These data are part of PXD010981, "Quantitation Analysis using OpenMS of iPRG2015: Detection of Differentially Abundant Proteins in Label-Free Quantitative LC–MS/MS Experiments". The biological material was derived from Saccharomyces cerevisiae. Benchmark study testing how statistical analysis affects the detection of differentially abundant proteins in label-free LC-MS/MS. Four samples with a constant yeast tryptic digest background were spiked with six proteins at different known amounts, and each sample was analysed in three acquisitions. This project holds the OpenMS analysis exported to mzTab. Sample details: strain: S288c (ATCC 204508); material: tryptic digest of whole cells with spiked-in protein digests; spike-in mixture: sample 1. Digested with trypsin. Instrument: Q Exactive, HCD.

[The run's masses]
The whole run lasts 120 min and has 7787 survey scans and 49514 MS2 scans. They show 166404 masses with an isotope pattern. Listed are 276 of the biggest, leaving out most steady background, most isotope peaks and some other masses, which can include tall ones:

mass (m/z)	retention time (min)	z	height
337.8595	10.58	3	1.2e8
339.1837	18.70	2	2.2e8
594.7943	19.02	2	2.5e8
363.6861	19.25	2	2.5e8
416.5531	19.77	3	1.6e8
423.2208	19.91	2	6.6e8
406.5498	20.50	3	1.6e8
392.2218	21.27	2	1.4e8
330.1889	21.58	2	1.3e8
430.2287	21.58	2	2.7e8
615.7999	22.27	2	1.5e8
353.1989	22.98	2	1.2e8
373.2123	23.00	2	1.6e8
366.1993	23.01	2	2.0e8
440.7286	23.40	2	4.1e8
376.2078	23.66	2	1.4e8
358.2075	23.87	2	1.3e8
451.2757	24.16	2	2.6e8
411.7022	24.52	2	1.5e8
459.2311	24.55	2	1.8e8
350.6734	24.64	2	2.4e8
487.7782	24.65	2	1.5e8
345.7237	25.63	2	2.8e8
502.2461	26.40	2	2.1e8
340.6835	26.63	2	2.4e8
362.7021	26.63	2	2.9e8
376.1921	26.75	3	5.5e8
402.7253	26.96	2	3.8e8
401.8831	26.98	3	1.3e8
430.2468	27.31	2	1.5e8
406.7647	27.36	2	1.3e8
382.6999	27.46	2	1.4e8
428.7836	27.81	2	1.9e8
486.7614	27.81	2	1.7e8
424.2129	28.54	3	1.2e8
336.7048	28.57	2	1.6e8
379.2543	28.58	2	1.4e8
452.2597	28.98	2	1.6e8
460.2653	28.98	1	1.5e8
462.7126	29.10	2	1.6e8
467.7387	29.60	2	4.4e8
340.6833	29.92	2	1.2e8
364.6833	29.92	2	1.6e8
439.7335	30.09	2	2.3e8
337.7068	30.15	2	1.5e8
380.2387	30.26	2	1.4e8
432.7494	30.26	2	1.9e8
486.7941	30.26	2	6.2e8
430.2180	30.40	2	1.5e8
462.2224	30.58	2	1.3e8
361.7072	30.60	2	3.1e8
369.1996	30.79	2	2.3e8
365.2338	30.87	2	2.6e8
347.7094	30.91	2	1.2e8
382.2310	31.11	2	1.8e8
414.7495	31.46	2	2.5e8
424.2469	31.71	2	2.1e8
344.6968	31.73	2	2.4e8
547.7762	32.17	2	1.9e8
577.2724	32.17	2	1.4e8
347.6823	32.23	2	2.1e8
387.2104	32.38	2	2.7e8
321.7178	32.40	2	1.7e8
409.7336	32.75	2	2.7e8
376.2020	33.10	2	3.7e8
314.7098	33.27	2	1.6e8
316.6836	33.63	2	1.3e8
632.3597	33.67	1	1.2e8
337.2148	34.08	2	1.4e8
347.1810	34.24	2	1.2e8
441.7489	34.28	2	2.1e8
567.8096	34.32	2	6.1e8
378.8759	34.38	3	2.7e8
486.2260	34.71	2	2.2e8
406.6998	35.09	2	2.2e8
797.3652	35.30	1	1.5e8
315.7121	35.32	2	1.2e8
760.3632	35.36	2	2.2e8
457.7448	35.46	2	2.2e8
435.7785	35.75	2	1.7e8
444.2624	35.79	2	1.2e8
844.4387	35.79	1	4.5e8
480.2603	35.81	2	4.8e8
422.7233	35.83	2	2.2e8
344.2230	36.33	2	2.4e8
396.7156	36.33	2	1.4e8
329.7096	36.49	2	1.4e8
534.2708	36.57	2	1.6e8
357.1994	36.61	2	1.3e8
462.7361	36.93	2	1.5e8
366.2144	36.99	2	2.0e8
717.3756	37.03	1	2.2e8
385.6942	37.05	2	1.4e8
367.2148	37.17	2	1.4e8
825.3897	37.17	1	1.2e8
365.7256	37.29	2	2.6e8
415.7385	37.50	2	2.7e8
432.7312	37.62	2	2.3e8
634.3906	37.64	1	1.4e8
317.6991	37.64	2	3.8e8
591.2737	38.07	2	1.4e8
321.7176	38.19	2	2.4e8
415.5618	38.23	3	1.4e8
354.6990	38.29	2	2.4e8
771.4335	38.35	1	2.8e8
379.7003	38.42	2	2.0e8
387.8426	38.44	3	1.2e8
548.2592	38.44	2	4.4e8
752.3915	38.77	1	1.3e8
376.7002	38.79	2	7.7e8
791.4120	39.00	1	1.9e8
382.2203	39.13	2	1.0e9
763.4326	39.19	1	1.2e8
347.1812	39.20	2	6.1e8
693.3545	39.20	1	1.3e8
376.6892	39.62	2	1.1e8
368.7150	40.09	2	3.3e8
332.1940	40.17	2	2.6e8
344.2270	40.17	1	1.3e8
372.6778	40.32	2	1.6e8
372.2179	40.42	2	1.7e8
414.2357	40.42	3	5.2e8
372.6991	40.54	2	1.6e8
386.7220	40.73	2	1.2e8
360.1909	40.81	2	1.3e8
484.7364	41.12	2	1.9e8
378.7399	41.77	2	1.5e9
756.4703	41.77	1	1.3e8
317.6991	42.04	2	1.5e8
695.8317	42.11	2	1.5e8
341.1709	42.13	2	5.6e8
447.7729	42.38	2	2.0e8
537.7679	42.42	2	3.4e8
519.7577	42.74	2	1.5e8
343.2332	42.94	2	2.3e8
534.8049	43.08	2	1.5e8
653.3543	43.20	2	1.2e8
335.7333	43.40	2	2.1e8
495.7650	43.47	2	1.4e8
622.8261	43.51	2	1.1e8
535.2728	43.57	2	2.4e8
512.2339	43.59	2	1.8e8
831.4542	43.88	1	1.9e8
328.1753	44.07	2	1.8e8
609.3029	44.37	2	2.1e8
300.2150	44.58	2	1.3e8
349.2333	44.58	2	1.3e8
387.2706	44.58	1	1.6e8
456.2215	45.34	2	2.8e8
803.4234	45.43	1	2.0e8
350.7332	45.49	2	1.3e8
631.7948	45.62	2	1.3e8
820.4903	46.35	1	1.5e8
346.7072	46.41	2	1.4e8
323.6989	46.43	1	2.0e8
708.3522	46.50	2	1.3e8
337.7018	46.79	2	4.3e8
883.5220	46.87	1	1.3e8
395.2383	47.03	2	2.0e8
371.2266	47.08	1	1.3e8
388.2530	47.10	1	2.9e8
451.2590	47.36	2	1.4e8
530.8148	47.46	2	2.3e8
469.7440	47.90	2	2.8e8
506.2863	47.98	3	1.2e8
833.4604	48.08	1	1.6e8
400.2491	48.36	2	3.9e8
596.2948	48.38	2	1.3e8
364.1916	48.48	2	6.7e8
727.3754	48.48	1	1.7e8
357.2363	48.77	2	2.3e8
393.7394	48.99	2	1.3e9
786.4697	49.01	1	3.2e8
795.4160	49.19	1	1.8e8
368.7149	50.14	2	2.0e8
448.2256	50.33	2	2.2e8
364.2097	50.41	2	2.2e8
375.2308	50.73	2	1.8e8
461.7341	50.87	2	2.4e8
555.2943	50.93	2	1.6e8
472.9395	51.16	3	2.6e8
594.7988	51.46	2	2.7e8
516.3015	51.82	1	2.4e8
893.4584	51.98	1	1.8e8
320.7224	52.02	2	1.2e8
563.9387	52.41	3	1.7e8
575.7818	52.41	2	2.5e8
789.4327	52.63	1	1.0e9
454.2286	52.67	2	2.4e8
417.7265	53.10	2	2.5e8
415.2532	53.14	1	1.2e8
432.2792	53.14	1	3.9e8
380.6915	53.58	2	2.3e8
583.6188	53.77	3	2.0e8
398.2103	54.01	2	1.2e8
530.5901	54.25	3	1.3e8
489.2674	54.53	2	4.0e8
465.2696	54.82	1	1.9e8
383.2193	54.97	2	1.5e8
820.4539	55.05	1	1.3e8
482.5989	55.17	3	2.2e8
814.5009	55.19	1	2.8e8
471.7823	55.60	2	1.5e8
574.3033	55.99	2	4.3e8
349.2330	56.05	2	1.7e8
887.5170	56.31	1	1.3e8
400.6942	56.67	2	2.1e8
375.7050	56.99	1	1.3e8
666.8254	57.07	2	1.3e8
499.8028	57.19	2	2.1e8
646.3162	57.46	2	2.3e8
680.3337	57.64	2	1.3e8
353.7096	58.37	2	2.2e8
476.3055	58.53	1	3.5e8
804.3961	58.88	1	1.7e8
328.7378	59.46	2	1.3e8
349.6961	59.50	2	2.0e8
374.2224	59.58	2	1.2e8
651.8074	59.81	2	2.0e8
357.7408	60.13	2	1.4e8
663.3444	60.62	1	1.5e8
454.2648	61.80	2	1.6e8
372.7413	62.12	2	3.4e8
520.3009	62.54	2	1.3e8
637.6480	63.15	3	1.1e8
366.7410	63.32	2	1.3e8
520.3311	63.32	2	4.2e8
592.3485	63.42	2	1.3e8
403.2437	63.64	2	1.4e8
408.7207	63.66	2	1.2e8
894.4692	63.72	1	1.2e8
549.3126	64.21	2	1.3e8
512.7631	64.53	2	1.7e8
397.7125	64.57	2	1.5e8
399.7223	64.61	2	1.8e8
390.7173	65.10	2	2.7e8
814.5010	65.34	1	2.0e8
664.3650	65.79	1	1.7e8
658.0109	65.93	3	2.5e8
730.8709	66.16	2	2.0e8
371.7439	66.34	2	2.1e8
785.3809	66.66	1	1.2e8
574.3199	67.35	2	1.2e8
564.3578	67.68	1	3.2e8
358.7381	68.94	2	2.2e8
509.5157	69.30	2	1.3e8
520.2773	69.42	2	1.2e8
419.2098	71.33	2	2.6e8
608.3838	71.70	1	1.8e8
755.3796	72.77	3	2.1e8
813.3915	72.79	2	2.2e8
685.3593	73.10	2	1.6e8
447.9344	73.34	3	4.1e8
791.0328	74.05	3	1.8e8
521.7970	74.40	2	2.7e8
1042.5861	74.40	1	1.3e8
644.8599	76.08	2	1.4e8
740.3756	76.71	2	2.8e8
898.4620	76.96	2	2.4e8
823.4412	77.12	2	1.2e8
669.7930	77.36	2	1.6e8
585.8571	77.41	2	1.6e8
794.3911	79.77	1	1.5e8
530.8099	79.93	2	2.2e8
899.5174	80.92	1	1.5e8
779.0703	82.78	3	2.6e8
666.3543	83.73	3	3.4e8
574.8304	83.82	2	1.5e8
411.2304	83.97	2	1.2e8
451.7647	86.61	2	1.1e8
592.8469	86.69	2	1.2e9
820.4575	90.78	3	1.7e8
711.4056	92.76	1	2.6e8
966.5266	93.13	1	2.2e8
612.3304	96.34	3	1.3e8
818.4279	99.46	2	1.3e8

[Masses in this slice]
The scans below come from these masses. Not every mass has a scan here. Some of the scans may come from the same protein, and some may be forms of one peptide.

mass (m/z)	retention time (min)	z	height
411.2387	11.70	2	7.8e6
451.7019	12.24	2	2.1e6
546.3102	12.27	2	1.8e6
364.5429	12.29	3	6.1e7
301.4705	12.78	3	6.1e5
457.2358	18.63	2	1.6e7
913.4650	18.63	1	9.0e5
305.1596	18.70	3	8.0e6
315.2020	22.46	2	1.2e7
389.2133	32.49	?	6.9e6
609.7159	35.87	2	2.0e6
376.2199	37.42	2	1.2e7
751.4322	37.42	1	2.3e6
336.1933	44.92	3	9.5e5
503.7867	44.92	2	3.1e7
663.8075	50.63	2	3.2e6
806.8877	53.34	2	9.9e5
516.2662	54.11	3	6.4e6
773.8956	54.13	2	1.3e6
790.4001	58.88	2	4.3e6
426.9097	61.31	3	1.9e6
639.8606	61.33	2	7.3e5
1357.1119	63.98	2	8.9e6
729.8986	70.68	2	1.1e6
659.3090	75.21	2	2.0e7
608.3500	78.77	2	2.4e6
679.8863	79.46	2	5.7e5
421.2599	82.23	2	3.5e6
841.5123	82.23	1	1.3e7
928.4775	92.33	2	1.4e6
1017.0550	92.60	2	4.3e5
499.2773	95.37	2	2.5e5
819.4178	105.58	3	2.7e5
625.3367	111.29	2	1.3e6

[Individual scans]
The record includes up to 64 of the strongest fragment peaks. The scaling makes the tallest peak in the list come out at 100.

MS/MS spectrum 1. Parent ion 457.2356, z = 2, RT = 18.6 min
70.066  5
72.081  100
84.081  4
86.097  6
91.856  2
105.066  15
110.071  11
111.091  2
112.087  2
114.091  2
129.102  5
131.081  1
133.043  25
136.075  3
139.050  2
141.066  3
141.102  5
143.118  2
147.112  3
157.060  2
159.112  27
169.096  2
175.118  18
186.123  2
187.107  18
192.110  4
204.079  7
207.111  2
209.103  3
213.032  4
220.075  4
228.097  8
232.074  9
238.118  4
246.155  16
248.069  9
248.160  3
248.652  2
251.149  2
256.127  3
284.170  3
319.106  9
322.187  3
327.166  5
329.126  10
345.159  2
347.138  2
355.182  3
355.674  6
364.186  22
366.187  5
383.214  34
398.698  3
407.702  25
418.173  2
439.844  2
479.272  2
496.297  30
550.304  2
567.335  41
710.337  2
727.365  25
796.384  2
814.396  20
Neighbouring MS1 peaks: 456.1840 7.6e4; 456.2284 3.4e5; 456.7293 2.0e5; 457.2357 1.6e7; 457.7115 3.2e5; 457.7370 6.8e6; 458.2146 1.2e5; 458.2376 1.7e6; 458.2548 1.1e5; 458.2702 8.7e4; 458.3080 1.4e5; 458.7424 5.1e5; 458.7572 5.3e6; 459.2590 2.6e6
Candidate: VSC(+57.02)AIHAR [secure]
From: Small ribosomal subunit protein eS26A (RPS26A, P39938) (or a close relative)
Peaks accounted for:
- y1, 175.118
- y2, 246.155
- y3, 383.214
- y4, 496.297
- y4²⁺, 248.652
- y5, 567.335
- y5²⁺, 284.170
- y6, 727.365
- y6²⁺, 364.186
- y7, 814.396
- y7²⁺, 407.702
- b2, 187.107
- b3, 347.138
- b4, 418.173
- y3-NH3, 366.187
- y4-NH3, 479.272
- y5-NH3, 550.304
- y6-NH3, 710.337
- y6-NH3²⁺, 355.674
- y7-H2O, 796.384
- y7-H2O²⁺, 398.698
- b2-H2O, 169.096
- b3-H2O, 329.126
- a2, 159.112
- internal-C(+57.02)A-CO, 204.079
- internal-HA, 209.103
- internal-SC(+57.02)-CO, 220.075
- internal-C(+57.02)A, 232.074
- internal-SC(+57.02), 248.069
- internal-IH, 251.149
- internal-SC(+57.02)A, 319.106
- internal-AIH, 322.187
- internal-C(+57.02)AI, 345.159
- imm. V, 72.081
- imm. L/I, 86.097
- imm. H, 110.071
- imm. R-NH3, 112.087
- imm. C(cam), 133.043

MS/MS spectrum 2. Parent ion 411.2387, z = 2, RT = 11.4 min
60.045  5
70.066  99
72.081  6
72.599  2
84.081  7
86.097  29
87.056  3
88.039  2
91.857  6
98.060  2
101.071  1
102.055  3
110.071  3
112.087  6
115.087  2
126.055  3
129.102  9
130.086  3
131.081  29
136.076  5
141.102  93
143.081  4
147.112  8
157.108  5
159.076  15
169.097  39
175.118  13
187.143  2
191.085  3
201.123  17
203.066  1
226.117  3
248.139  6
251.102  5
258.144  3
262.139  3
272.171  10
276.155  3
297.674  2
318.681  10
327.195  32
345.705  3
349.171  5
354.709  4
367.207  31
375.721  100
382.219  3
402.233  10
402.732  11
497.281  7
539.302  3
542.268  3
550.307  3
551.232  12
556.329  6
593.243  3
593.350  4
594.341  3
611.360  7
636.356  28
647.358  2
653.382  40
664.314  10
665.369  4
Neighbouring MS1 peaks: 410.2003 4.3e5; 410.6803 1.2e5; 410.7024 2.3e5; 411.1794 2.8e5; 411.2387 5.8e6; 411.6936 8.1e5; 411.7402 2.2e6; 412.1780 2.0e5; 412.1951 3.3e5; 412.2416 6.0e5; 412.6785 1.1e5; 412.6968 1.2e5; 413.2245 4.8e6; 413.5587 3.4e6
Candidate: APPQRPR [secure]
From: Small ribosomal subunit protein eS26A (RPS26A, P39938) (or a close relative)
Peaks accounted for:
- y1, 175.118
- y2, 272.171
- y4, 556.329
- y5, 653.382
- y5²⁺, 327.195
- y6²⁺, 375.721
- b2, 169.097
- b5, 550.307
- b6, 647.358
- y1-H2O, 157.108
- y4-NH3, 539.302
- y5-NH3, 636.356
- y5-NH3²⁺, 318.681
- y6-NH3²⁺, 367.207
- b3-H2O, 248.139
- a2, 141.102
- p-H2O²⁺, 402.233
- internal-PQ, 226.117
- internal-PQR, 382.219
- imm. P, 70.066
- imm. Q, 101.071
- imm. R-NH3, 112.087

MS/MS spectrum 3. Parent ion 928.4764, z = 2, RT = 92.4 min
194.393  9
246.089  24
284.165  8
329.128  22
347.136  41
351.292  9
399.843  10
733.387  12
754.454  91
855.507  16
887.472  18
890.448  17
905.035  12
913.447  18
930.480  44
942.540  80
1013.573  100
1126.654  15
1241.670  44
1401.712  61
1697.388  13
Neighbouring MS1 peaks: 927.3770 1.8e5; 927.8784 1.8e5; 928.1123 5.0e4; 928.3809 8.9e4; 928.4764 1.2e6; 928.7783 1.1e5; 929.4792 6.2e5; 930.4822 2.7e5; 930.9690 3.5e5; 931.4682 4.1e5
Candidate: ESC(+57.02)ILKRPGLSC(+57.02)PPNK [uncertain]
From: Putative uncharacterized protein YJL156W-A (YJL156W-A, P0C5N9), if the peptide is right
Peaks accounted for:
- b7, 887.472
- b11, 1241.670
- b12, 1401.712

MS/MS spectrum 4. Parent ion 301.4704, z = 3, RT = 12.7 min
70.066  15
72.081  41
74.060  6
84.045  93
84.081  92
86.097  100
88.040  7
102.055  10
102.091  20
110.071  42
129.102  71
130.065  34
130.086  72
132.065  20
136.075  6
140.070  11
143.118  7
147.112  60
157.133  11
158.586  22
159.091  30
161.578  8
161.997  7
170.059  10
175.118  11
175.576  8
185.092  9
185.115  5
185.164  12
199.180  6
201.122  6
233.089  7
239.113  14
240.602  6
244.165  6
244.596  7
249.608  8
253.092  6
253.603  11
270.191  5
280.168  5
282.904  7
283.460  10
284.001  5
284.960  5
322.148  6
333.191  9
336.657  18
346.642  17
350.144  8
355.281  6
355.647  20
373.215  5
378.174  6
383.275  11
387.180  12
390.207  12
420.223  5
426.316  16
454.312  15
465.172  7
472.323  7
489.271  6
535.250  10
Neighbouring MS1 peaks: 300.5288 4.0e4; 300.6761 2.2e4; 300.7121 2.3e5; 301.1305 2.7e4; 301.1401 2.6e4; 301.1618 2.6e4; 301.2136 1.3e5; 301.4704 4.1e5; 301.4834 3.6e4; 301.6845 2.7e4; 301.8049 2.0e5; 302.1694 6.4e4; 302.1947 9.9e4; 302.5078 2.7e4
Candidate: ETHDSWK [secure]
From: Inorganic pyrophosphatase (IPP1, P00817)
Peaks accounted for:
- y1, 147.112
- y1²⁺, 74.060
- y2, 333.191
- y3, 420.223
- y4, 535.250
- y5²⁺, 336.657
- y6²⁺, 387.180
- y1-H2O, 129.102
- y1-NH3, 130.086
- y2-NH3²⁺, 158.586
- y6-H2O²⁺, 378.174
- b3-H2O, 350.144
- b3-H2O²⁺, 175.576
- b4-H2O, 465.172
- b4-H2O²⁺, 233.089
- a1, 102.055
- imm. E-H2O, 84.045
- imm. K-NH3, 84.081
- imm. D, 88.040
- imm. H, 110.071
- imm. W, 159.091

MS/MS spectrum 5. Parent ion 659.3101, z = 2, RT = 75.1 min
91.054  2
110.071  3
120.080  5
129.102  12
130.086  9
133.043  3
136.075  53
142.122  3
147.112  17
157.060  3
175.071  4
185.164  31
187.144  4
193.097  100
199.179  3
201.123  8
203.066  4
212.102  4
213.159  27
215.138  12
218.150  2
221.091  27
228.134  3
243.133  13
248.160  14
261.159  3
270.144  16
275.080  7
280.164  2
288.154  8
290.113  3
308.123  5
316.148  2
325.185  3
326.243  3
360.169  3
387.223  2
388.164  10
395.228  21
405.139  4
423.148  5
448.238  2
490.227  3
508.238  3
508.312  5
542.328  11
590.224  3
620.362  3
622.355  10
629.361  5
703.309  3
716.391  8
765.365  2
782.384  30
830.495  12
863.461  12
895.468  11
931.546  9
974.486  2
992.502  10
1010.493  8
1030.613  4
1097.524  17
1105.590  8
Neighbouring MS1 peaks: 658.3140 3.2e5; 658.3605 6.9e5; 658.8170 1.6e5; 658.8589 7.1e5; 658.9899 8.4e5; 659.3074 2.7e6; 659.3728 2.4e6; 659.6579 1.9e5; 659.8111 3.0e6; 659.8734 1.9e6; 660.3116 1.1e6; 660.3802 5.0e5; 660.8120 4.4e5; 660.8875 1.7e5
Candidate: GYSDIC(+57.02)NIFTK [secure]
From: Acid phosphatase PHO12 (PHO12, P38693) (or a close relative)
Peaks accounted for:
- y1, 147.112
- y2, 248.160
- y3, 395.228
- y4, 508.312
- y5, 622.355
- y6, 782.384
- y7, 895.468
- y7²⁺, 448.238
- y8, 1010.493
- y9, 1097.524
- b2, 221.091
- b3, 308.123
- b4, 423.148
- y1-H2O, 129.102
- y1-NH3, 130.086
- y6-NH3, 765.365
- b3-H2O, 290.113
- b4-H2O, 405.139
- a2, 193.097
- internal-SD-CO, 175.071
- internal-SD, 203.066
- internal-NI, 228.134
- internal-IF, 261.159
- internal-C(+57.02)N, 275.080
- internal-SDI, 316.148
- internal-IC(+57.02)N, 388.164
- imm. F, 120.080
- imm. C(cam), 133.043
- imm. Y, 136.075

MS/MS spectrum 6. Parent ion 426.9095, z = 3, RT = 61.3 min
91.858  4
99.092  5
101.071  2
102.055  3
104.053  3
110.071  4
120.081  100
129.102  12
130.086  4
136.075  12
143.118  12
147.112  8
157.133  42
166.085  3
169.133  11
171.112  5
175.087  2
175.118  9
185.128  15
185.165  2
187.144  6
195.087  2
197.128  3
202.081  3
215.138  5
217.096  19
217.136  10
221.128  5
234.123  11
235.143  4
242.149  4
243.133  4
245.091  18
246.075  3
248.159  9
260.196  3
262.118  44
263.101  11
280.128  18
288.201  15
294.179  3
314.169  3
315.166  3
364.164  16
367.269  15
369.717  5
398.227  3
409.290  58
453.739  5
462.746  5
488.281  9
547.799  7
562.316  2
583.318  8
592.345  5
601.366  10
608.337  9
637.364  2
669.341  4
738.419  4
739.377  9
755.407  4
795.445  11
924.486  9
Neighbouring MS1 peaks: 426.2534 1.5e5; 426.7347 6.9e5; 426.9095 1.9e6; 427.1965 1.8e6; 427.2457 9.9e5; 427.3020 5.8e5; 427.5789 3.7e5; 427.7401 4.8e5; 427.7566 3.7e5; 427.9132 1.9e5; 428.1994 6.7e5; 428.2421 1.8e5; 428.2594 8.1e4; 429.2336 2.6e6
Candidate: IAGIEGHLAEIR [secure]
From: Mediator of RNA polymerase II transcription subunit 20 (SRB2, P34162)
Peaks accounted for:
- y1, 175.118
- y2, 288.201
- y4, 488.281
- y5, 601.366
- y6, 738.419
- y6²⁺, 369.717
- y7, 795.445
- y7²⁺, 398.227
- y8, 924.486
- y8²⁺, 462.746
- y10²⁺, 547.799
- y11²⁺, 583.318
- b2, 185.128
- b3, 242.149
- y8-H2O²⁺, 453.739
- a2, 157.133
- internal-LAE, 314.169
- imm. E, 102.055
- imm. H, 110.071

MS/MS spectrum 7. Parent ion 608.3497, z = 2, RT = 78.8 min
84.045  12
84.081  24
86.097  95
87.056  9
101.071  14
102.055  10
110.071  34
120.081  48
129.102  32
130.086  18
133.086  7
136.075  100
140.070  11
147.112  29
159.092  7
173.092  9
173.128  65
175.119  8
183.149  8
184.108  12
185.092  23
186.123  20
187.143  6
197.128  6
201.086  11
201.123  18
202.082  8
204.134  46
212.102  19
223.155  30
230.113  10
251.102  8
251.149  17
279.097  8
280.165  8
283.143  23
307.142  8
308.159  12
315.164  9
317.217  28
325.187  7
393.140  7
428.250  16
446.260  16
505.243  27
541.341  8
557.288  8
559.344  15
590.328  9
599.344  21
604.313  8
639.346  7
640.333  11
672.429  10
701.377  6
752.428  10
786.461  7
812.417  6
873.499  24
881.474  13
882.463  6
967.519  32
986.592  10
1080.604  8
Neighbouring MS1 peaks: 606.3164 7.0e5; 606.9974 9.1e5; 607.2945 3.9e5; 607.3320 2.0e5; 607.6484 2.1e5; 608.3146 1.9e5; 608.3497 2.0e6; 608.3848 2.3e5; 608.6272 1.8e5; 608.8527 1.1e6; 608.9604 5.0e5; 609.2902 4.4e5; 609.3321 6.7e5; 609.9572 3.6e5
Candidate: QTISNLLEIGK [secure]
From: Palmitoyltransferase AKR1 (AKR1, P39010)
Peaks accounted for:
- y1, 147.112
- y2, 204.134
- y3, 317.217
- y4, 446.260
- y5, 559.344
- y6, 672.429
- y8, 873.499
- y9, 986.592
- b2, 230.113
- y1-H2O, 129.102
- y1-NH3, 130.086
- y2-H2O, 186.123
- y4-H2O, 428.250
- b2-H2O, 212.102
- b3-H2O, 325.187
- b6-H2O, 639.346
- b6-NH3, 640.333
- b7-H2O, 752.428
- b8-H2O, 881.474
- b8-NH3, 882.463
- a1, 101.071
- p-H2O²⁺, 599.344
- internal-ISN, 315.164
- imm. E-H2O, 84.045
- imm. K-NH3, 84.081
- imm. L/I, 86.097
- imm. N, 87.056
- imm. E, 102.055

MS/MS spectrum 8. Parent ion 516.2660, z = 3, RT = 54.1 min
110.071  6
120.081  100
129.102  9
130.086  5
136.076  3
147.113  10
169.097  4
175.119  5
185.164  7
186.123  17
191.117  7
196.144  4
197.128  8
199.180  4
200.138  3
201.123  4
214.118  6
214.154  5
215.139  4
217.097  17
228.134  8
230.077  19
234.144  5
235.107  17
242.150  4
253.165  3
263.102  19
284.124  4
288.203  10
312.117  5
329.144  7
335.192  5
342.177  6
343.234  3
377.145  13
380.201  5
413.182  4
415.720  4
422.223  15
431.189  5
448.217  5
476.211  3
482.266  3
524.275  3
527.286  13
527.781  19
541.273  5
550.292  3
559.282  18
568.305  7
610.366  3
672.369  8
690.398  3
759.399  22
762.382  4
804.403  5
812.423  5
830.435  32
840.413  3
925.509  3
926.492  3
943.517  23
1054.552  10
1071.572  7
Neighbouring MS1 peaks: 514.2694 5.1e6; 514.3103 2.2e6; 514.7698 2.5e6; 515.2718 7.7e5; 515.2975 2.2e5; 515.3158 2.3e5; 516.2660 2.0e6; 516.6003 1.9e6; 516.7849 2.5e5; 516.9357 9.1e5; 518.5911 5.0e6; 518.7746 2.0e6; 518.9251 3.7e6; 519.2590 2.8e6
Candidate: FDNVQLASLHSTSK [secure]
From: Alanine aminotransferase, mitochondrial (ALT1, P52893)
Peaks accounted for:
- y1, 147.113
- y2, 234.144
- y3, 335.192
- y4, 422.223
- y5, 559.282
- y6, 672.369
- y7, 759.399
- y7²⁺, 380.201
- y8, 830.435
- y8²⁺, 415.720
- y9, 943.517
- y10, 1071.572
- b2, 263.102
- b3, 377.145
- b4, 476.211
- y1-H2O, 129.102
- y1-NH3, 130.086
- y5-H2O, 541.273
- y8-H2O, 812.423
- y9-H2O, 925.509
- y9-NH3, 926.492
- y10-NH3, 1054.552
- y10-H2O²⁺, 527.286
- y10-NH3²⁺, 527.781
- a2, 235.107
- a4, 448.217
- internal-NV-CO, 186.123
- internal-VQ-CO, 200.138
- internal-SL, 201.123
- internal-NV, 214.118
- internal-QL-CO, 214.154
- internal-VQ, 228.134
- internal-DN, 230.077
- internal-QL, 242.150
- internal-DNV, 329.144
- internal-NVQ, 342.177
- imm. H, 110.071
- imm. F, 120.081

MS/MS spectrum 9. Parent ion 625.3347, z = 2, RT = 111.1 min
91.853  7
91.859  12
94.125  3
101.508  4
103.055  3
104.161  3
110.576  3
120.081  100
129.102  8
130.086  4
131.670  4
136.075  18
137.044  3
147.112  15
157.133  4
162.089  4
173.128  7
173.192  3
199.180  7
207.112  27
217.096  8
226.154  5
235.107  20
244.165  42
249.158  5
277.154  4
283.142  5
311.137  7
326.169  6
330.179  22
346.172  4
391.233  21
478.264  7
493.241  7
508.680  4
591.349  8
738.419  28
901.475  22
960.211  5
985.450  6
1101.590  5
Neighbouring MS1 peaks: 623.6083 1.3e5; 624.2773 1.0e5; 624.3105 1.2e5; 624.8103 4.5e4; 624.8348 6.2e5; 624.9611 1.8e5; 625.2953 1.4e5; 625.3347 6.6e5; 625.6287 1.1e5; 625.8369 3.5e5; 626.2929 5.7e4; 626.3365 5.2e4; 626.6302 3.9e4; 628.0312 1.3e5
Candidate: FSLYFLSFPK with an M+1 precursor [secure]
From: Glyoxalase I (GLO1, P50107)
Peaks accounted for:
- y1, 147.112
- y2, 244.165
- y3, 391.233
- y4, 478.264
- y5, 591.349
- y6, 738.419
- y7, 901.475
- y9, 1101.590
- b2, 235.107
- y1-H2O, 129.102
- y1-NH3, 130.086
- y2-H2O, 226.154
- b2-H2O, 217.096
- b3-H2O, 330.179
- b4-H2O, 493.241
- a2, 207.112
- internal-LY-CO, 249.158
- internal-LY, 277.154
- internal-YF-CO, 283.142
- internal-YF, 311.137
- imm. F, 120.081
- imm. Y, 136.075

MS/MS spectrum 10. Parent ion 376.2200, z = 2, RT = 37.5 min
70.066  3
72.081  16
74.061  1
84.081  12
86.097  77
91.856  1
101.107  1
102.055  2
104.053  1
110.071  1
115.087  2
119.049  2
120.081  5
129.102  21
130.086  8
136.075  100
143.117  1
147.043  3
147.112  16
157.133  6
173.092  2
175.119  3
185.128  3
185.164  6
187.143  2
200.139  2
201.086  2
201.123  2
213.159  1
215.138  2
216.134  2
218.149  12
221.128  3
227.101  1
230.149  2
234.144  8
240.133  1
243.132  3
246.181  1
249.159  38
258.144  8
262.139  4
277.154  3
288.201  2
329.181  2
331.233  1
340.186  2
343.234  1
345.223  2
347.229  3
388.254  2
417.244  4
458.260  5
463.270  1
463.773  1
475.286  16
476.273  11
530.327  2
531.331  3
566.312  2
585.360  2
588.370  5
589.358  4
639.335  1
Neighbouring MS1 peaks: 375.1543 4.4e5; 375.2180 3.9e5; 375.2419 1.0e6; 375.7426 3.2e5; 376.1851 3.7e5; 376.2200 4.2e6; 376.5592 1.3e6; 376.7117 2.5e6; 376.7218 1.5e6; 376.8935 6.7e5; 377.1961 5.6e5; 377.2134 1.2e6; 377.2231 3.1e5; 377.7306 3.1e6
Candidate: YLSGIAK [secure]
From: Acid phosphatase PHO12 (PHO12, P38693) (or a close relative)
Peaks accounted for:
- y1, 147.112
- y2, 218.149
- y3, 331.233
- y4, 388.254
- y5, 475.286
- y6, 588.370
- b2, 277.154
- y1-H2O, 129.102
- y1-NH3, 130.086
- y2-H2O, 200.139
- y2-NH3, 201.123
- y5-NH3, 458.260
- a2, 249.159
- internal-IA-CO, 157.133
- internal-IA, 185.128
- internal-LSG-H2O, 240.133
- internal-LSG, 258.144
- internal-SGIA, 329.181
- imm. K-NH3, 84.081
- imm. L/I, 86.097
- imm. K, 101.107
- imm. Y, 136.075

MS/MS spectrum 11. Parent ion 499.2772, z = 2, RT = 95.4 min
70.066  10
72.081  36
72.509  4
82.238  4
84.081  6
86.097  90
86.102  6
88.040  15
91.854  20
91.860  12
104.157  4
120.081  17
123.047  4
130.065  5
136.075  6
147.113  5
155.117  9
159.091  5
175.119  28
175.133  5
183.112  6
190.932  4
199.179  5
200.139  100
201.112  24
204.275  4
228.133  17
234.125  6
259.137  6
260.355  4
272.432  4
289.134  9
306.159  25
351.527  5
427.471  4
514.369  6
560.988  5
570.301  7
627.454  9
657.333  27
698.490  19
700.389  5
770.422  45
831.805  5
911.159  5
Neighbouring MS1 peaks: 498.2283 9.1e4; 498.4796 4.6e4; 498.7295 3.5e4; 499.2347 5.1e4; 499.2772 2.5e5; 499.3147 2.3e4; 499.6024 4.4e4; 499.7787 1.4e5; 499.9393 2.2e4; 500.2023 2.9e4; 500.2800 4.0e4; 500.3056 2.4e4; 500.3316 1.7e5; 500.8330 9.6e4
Candidate: NILSFFTR [probable]
From: DNA polymerase eta (RAD30, Q04049)
Peaks accounted for:
- y1, 175.119
- y4, 570.301
- y5, 657.333
- y6, 770.422
- b2, 228.133
- y2-NH3, 259.137
- a2, 200.139
- imm. L/I, 86.097
- imm. F, 120.081

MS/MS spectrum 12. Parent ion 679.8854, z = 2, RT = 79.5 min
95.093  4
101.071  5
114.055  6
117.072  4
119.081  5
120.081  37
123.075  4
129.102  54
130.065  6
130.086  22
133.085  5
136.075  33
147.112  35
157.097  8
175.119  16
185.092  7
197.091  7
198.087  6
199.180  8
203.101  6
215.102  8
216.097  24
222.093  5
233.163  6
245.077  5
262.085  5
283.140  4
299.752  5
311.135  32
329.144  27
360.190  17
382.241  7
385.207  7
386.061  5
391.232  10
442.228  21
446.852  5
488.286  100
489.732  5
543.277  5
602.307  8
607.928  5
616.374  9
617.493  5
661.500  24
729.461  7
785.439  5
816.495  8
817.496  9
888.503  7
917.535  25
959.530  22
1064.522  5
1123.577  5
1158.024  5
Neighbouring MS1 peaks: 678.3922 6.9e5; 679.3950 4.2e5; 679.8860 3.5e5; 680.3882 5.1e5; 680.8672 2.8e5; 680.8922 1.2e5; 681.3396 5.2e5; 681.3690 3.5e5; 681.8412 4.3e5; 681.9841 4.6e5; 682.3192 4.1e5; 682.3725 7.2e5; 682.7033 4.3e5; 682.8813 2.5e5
Candidate: (+42.01)-ATNLTSLKPPFK [secure]
From: Cytokinesis protein 3 (CYK3, Q07533)
Peaks accounted for:
- y1, 147.112
- y3, 391.232
- y4, 488.286
- y5, 616.374
- y6, 729.461
- y7, 816.495
- y8, 917.535
- b1, 114.055
- b2, 215.102
- b3, 329.144
- b4, 442.228
- b5, 543.277
- y1-H2O, 129.102
- y1-NH3, 130.086
- b2-H2O, 197.091
- b3-H2O, 311.135
- internal-TN-H2O, 198.087
- internal-TN, 216.097
- imm. F, 120.081

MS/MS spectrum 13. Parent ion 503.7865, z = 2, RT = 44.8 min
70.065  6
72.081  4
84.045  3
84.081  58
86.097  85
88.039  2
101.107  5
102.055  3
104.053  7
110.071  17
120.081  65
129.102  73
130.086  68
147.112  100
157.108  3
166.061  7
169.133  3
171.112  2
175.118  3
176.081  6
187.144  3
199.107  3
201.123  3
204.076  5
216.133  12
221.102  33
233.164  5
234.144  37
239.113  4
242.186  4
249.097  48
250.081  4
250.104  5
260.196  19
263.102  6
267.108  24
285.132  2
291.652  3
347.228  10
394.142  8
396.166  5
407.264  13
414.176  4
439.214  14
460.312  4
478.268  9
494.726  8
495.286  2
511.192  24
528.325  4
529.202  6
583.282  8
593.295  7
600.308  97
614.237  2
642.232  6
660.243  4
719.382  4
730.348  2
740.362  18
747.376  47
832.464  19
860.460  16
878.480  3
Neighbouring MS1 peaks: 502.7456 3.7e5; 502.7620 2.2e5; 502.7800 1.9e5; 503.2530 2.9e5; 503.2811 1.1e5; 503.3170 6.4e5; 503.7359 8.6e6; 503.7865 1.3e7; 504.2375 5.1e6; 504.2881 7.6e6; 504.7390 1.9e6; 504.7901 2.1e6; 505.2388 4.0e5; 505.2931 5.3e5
Candidate: RVAGTDFLK [probable]
From: Acid phosphatase PHO12 (PHO12, P38693) (or a close relative)
Peaks accounted for:
- y1, 147.112
- y2, 260.196
- y3, 407.264
- b6, 600.308
- b7, 747.376
- b8, 860.460
- y1-H2O, 129.102
- y1-NH3, 130.086
- y2-H2O, 242.186
- b6-NH3, 583.282
- b6-H2O²⁺, 291.652
- b7-NH3, 730.348
- a7, 719.382
- a8, 832.464
- internal-VA, 171.112
- internal-DF, 263.102
- imm. V, 72.081
- imm. K-NH3, 84.081
- imm. L/I, 86.097
- imm. D, 88.039
- imm. K, 101.107
- imm. F, 120.081
Probable second peptide in the scan: EHFDMLSK, charge 2, m/z 503.74; its peaks: y2 234.144, b2 267.108, y3 347.228, b3 414.176, y4 478.268, b4 529.202, y5 593.295, b5 660.243, y6 740.362

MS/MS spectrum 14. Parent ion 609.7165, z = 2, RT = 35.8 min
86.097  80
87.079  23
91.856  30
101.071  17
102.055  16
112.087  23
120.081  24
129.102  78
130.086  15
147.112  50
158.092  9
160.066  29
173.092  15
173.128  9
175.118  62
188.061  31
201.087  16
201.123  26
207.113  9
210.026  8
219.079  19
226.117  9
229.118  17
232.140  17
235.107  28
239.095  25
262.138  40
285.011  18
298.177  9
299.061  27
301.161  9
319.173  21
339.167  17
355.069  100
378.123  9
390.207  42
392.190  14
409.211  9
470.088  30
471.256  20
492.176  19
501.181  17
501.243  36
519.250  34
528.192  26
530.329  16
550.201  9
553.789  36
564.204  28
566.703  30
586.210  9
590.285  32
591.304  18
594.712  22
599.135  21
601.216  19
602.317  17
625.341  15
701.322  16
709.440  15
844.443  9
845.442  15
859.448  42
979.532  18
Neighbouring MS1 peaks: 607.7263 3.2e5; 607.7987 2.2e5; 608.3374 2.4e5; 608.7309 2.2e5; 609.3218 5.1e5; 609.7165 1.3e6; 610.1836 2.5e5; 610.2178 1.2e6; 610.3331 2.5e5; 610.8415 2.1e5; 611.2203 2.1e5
Candidate: unidentified

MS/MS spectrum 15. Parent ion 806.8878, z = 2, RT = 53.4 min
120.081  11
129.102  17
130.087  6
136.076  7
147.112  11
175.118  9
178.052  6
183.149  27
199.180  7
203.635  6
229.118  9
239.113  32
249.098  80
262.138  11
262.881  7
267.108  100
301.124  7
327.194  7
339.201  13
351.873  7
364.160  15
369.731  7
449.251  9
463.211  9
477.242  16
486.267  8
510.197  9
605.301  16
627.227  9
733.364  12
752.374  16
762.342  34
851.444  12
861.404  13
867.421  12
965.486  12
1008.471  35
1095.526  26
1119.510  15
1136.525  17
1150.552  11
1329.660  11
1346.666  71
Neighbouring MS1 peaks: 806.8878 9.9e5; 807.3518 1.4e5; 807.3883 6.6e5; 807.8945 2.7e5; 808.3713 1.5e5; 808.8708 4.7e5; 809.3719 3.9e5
Candidate: (+42.01)-SHPIQFVNANNSDK [secure]
From: U2 snRNP component HSH155 (HSH155, P49955)
Peaks accounted for:
- y1, 147.112
- y2, 262.138
- y4, 463.211
- y7, 762.342
- y8, 861.404
- y9, 1008.471
- y10, 1136.525
- y12, 1346.666
- b2, 267.108
- b3, 364.160
- b4, 477.242
- b5, 605.301
- b6, 752.374
- b7, 851.444
- b8, 965.486
- b10, 1150.552
- y1-H2O, 129.102
- y1-NH3, 130.087
- y10-NH3, 1119.510
- y12-NH3, 1329.660
- y13-H2O²⁺, 733.364
- b2-H2O, 249.098
- a2, 239.113
- a4, 449.251
- internal-PIQ, 339.201
- internal-PIQF, 486.267
- imm. F, 120.081

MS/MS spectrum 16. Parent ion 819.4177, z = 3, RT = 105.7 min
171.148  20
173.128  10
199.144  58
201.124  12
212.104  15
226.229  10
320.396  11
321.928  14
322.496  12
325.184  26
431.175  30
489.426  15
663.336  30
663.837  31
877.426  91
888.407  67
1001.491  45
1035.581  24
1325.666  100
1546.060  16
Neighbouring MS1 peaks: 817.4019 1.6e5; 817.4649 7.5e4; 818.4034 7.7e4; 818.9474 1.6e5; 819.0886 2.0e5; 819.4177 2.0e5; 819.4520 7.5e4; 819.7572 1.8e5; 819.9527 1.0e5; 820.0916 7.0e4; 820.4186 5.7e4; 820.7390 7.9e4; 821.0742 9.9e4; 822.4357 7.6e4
Candidate: no peptide assigned

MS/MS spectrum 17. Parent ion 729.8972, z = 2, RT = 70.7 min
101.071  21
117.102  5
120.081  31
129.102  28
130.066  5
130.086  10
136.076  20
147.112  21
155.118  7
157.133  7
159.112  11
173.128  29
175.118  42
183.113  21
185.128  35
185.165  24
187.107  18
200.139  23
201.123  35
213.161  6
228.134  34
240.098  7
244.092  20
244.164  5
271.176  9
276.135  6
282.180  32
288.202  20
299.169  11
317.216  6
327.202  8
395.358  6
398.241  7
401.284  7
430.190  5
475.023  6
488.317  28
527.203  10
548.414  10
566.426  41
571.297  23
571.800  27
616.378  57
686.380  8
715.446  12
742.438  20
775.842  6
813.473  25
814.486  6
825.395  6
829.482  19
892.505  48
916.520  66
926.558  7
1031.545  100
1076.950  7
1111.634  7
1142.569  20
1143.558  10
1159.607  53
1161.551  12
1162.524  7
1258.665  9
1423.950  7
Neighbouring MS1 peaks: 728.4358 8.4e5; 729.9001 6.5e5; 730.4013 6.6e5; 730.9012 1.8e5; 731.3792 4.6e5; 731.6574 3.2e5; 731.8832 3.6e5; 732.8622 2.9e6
Candidate: ISVQDSNVQSILR [secure]
From: RNA end formation protein 2 (REF2, P42073)
Peaks accounted for:
- y1, 175.118
- y2, 288.202
- y3, 401.284
- y4, 488.317
- y5, 616.378
- y6, 715.446
- y7, 829.482
- y8, 916.520
- y9, 1031.545
- y10, 1159.607
- y11, 1258.665
- b2, 201.123
- y2-NH3, 271.176
- y10-NH3, 1142.569
- y10-H2O²⁺, 571.297
- y10-NH3²⁺, 571.800
- b2-H2O, 183.113
- b3-H2O, 282.180
- b8-H2O, 825.395
- a2, 173.128
- internal-SV-CO, 159.112
- internal-SV, 187.107
- internal-VQ-CO, 200.139
- internal-VQ, 228.134
- internal-QD, 244.092
- internal-SVQD, 430.190
- imm. Q, 101.071

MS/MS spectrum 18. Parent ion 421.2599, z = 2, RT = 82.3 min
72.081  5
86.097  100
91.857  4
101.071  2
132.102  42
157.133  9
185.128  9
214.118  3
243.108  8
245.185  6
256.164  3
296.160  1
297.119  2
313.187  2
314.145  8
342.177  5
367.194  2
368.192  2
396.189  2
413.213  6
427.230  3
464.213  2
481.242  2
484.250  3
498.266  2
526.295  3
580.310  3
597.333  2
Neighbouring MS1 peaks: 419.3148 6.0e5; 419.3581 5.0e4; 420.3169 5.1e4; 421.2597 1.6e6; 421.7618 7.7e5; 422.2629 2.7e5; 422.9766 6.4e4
Candidate: VNQAIALL [secure]
From: Small ribosomal subunit protein uS7 (RPS5, P26783)
Peaks accounted for:
- y1, 132.102
- y2, 245.185
- b2, 214.118
- b3, 342.177
- b4, 413.213
- b5, 526.295
- b6, 597.333
- b4-NH3, 396.189
- b6-NH3, 580.310
- internal-AI-CO, 157.133
- internal-AI, 185.128
- internal-NQ, 243.108
- internal-AIA, 256.164
- internal-QAI, 313.187
- internal-NQA, 314.145
- internal-NQAI, 427.230
- imm. V, 72.081
- imm. L/I, 86.097
- imm. Q, 101.071

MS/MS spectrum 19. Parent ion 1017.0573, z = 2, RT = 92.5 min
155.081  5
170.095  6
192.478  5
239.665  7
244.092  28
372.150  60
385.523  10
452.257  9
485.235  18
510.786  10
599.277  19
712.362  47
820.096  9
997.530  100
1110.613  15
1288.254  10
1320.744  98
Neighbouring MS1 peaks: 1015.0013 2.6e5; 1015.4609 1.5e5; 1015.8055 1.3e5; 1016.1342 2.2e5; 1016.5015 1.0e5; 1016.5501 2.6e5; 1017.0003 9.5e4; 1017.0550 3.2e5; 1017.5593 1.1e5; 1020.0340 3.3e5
Candidate: not identified

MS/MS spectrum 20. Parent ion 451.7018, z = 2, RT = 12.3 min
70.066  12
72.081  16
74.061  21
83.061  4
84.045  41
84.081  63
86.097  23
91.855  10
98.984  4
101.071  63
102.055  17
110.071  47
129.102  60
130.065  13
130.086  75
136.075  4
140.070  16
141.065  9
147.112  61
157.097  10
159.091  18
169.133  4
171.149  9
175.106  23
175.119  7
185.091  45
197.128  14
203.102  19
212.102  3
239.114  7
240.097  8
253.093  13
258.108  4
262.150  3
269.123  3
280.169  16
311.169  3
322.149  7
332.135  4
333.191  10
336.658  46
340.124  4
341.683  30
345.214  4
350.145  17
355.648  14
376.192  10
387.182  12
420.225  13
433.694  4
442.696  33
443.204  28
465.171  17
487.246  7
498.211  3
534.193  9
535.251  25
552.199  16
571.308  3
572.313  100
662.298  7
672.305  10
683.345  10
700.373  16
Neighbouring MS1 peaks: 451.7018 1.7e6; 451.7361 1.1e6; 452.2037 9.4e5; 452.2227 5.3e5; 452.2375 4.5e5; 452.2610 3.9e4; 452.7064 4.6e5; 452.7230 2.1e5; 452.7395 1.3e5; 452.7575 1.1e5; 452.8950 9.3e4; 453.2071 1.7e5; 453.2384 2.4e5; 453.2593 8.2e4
The same neutral mass as scan 4, in a different charge state and at about the same time. Shared peaks include scan 4's y1, y2, y3, y4, y5²⁺ and y6²⁺.
Candidate: ETHDSWK [secure]
From: Inorganic pyrophosphatase (IPP1, P00817)
Peaks accounted for:
- y1, 147.112
- y2, 333.191
- y3, 420.225
- y4, 535.251
- y5, 672.305
- y5²⁺, 336.658
- y6²⁺, 387.182
- y1-H2O, 129.102
- y1-NH3, 130.086
- b3-H2O, 350.145
- b4-H2O, 465.171
- b5-H2O, 552.199
- a1, 102.055
- a2, 203.102
- p-H2O²⁺, 442.696
- internal-HDS, 340.124
- imm. T, 74.061
- imm. E-H2O, 84.045
- imm. K-NH3, 84.081
- imm. H, 110.071
- imm. W, 159.091

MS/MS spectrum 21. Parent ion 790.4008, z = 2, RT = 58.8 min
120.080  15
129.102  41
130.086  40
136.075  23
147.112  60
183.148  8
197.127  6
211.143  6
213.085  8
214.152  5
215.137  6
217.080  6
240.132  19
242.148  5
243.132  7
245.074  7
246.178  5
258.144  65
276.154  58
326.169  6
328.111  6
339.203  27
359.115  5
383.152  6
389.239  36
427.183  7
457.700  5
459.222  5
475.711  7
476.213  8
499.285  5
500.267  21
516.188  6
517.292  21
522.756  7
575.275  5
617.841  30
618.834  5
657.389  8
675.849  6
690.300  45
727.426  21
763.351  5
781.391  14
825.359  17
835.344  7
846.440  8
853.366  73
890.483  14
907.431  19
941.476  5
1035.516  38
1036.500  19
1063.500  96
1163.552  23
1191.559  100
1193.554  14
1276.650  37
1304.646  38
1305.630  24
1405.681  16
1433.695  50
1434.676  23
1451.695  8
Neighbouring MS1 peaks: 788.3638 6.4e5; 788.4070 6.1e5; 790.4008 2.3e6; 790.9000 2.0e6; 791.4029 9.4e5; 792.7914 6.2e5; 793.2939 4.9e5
Candidate: (+42.01)-STDSTRYPIQIEK [secure]
From: Glyoxalase I (GLO1, P50107)
Peaks accounted for:
- y1, 147.112
- y2, 276.154
- y3, 389.239
- y4, 517.292
- y6, 727.426
- y7, 890.483
- y10²⁺, 617.841
- b6, 690.300
- b7, 853.366
- b7²⁺, 427.183
- b8²⁺, 475.711
- b9, 1063.500
- b10, 1191.559
- b11, 1304.646
- b12, 1433.695
- y1-H2O, 129.102
- y1-NH3, 130.086
- y2-H2O, 258.144
- y4-H2O, 499.285
- y4-NH3, 500.267
- b2-H2O, 213.085
- b3-H2O, 328.111
- b5-H2O, 516.188
- b7-H2O, 835.344
- a11, 1276.650
- a12, 1405.681
- p-H2O²⁺, 781.391
- internal-PI-CO, 183.148
- internal-PI, 211.143
- internal-IE-CO, 215.137
- internal-TD, 217.080
- internal-IQ, 242.148
- internal-IE, 243.132
- internal-PIQ, 339.203
- imm. Y, 136.075
- b8²⁺ 13C, 476.213

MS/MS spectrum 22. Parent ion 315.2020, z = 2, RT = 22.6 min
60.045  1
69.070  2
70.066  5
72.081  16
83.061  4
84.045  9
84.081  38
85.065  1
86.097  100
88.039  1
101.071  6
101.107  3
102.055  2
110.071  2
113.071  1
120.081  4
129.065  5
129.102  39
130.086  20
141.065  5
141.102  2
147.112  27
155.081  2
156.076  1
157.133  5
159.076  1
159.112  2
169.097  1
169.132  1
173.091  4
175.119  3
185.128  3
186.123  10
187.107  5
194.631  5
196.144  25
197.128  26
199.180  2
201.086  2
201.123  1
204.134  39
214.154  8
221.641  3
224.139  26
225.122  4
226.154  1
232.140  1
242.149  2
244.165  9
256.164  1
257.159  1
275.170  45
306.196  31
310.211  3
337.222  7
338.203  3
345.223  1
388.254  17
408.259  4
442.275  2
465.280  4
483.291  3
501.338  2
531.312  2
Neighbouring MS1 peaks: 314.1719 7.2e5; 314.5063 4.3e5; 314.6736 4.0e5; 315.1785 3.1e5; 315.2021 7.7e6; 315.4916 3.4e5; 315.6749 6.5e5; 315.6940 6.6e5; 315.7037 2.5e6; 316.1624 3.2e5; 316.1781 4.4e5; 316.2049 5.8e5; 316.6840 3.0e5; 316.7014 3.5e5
Candidate: no reliable match

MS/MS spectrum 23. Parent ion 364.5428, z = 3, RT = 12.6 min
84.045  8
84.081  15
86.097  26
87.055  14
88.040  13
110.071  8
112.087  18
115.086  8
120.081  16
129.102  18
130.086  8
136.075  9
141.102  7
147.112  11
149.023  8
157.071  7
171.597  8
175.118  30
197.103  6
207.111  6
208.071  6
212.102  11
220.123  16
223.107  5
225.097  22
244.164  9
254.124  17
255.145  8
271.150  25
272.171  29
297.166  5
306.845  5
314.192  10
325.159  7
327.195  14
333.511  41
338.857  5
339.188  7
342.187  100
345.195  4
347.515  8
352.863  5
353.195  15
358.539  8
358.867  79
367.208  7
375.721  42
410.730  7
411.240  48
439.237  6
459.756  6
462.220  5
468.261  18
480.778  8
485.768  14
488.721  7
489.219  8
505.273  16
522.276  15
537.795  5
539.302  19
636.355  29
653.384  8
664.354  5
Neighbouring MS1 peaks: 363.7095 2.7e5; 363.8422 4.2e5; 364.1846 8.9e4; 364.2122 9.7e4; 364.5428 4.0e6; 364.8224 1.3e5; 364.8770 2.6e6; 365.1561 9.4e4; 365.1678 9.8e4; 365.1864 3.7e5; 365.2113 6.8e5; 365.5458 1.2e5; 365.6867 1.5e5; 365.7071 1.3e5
Against scan 2, this peptide measures about 270.14 Da heavier. The peaks in common include scan 2's y1, y2, y5, y5²⁺ and y6²⁺. Moved by the same mass: scan 2's b2 to 439.237 (b4 here).
Candidate: NRAPPQRPR [secure]
From: Small ribosomal subunit protein eS26A (RPS26A, P39938) (or a close relative)
Peaks accounted for:
- y1, 175.118
- y2, 272.171
- y5, 653.384
- y5²⁺, 327.195
- y6²⁺, 375.721
- y7²⁺, 411.240
- b2, 271.150
- b3, 342.187
- b3²⁺, 171.597
- b4, 439.237
- b4²⁺, 220.123
- b6, 664.354
- b7²⁺, 410.730
- y2-NH3, 255.145
- y4-NH3, 539.302
- y5-NH3, 636.355
- y6-NH3²⁺, 367.208
- y8-NH3²⁺, 480.778
- b2-NH3, 254.124
- b3-NH3, 325.159
- a1, 87.055
- a3, 314.192
- p-H2O³⁺, 358.539
- p-NH3³⁺, 358.867
- imm. Q-NH3, 84.045
- imm. R-NH3, 112.087

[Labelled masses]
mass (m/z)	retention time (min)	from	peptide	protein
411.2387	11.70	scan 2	APPQRPR	RPS26A (or a close relative)
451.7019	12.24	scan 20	ETHDSWK	IPP1
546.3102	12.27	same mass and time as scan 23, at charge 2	NRAPPQRPR	RPS26A (or a close relative)
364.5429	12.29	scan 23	NRAPPQRPR	RPS26A (or a close relative)
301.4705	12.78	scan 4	ETHDSWK	IPP1
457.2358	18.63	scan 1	VSC(+57.02)AIHAR	RPS26A (or a close relative)
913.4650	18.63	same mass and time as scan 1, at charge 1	VSC(+57.02)AIHAR	RPS26A (or a close relative)
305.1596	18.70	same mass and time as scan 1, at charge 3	VSC(+57.02)AIHAR	RPS26A (or a close relative)
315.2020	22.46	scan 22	not assigned	-
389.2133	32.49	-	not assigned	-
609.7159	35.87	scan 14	not assigned	-
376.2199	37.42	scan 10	YLSGIAK	PHO12 (or a close relative)
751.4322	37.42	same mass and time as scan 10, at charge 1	YLSGIAK	PHO12 (or a close relative)
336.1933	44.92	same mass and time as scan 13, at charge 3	RVAGTDFLK	PHO12 (or a close relative)
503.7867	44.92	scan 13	RVAGTDFLK	PHO12 (or a close relative)
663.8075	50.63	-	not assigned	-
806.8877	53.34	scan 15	(+42.01)-SHPIQFVNANNSDK	HSH155
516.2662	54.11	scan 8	FDNVQLASLHSTSK	ALT1
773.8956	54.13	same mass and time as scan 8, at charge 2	FDNVQLASLHSTSK	ALT1
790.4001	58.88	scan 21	(+42.01)-STDSTRYPIQIEK	GLO1
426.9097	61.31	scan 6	IAGIEGHLAEIR	SRB2
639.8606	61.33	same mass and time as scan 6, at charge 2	IAGIEGHLAEIR	SRB2
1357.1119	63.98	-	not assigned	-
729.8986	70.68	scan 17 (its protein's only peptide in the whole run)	ISVQDSNVQSILR	REF2 (rests on one peptide)
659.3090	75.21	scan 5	GYSDIC(+57.02)NIFTK	PHO12 (or a close relative)
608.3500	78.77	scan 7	QTISNLLEIGK	AKR1
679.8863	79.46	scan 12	(+42.01)-ATNLTSLKPPFK	CYK3
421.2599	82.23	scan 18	VNQAIALL	RPS5
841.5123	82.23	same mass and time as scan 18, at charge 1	VNQAIALL	RPS5
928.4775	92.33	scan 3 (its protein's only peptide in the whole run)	ESC(+57.02)ILKRPGLSC(+57.02)PPNK (only a guess)	YJL156W-A, if the peptide is right (rests on one peptide)
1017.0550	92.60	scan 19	not assigned	-
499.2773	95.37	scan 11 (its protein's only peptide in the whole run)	NILSFFTR	RAD30 (rests on one peptide)
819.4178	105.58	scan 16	not assigned	-
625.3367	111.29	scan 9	FSLYFLSFPK with an M+1 precursor	GLO1

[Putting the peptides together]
- Scans 1, 2 and 23: 3 peptides of Small ribosomal subunit protein eS26A (RPS26A, P39938). These scans cover residues 75-82 and 94-102 of its 119 residues. Each could also come from a close relative.
- Scans 5, 10 and 13: 3 peptides of Acid phosphatase PHO12 (PHO12, P38693). These scans cover residues 234-240, 271-281 and 428-436 of its 467 residues. Each could also come from a close relative.
- Scans 9 and 21: 2 peptides of Glyoxalase I (GLO1, P50107). These scans cover residues 2-14 and 59-68 of its 326 residues.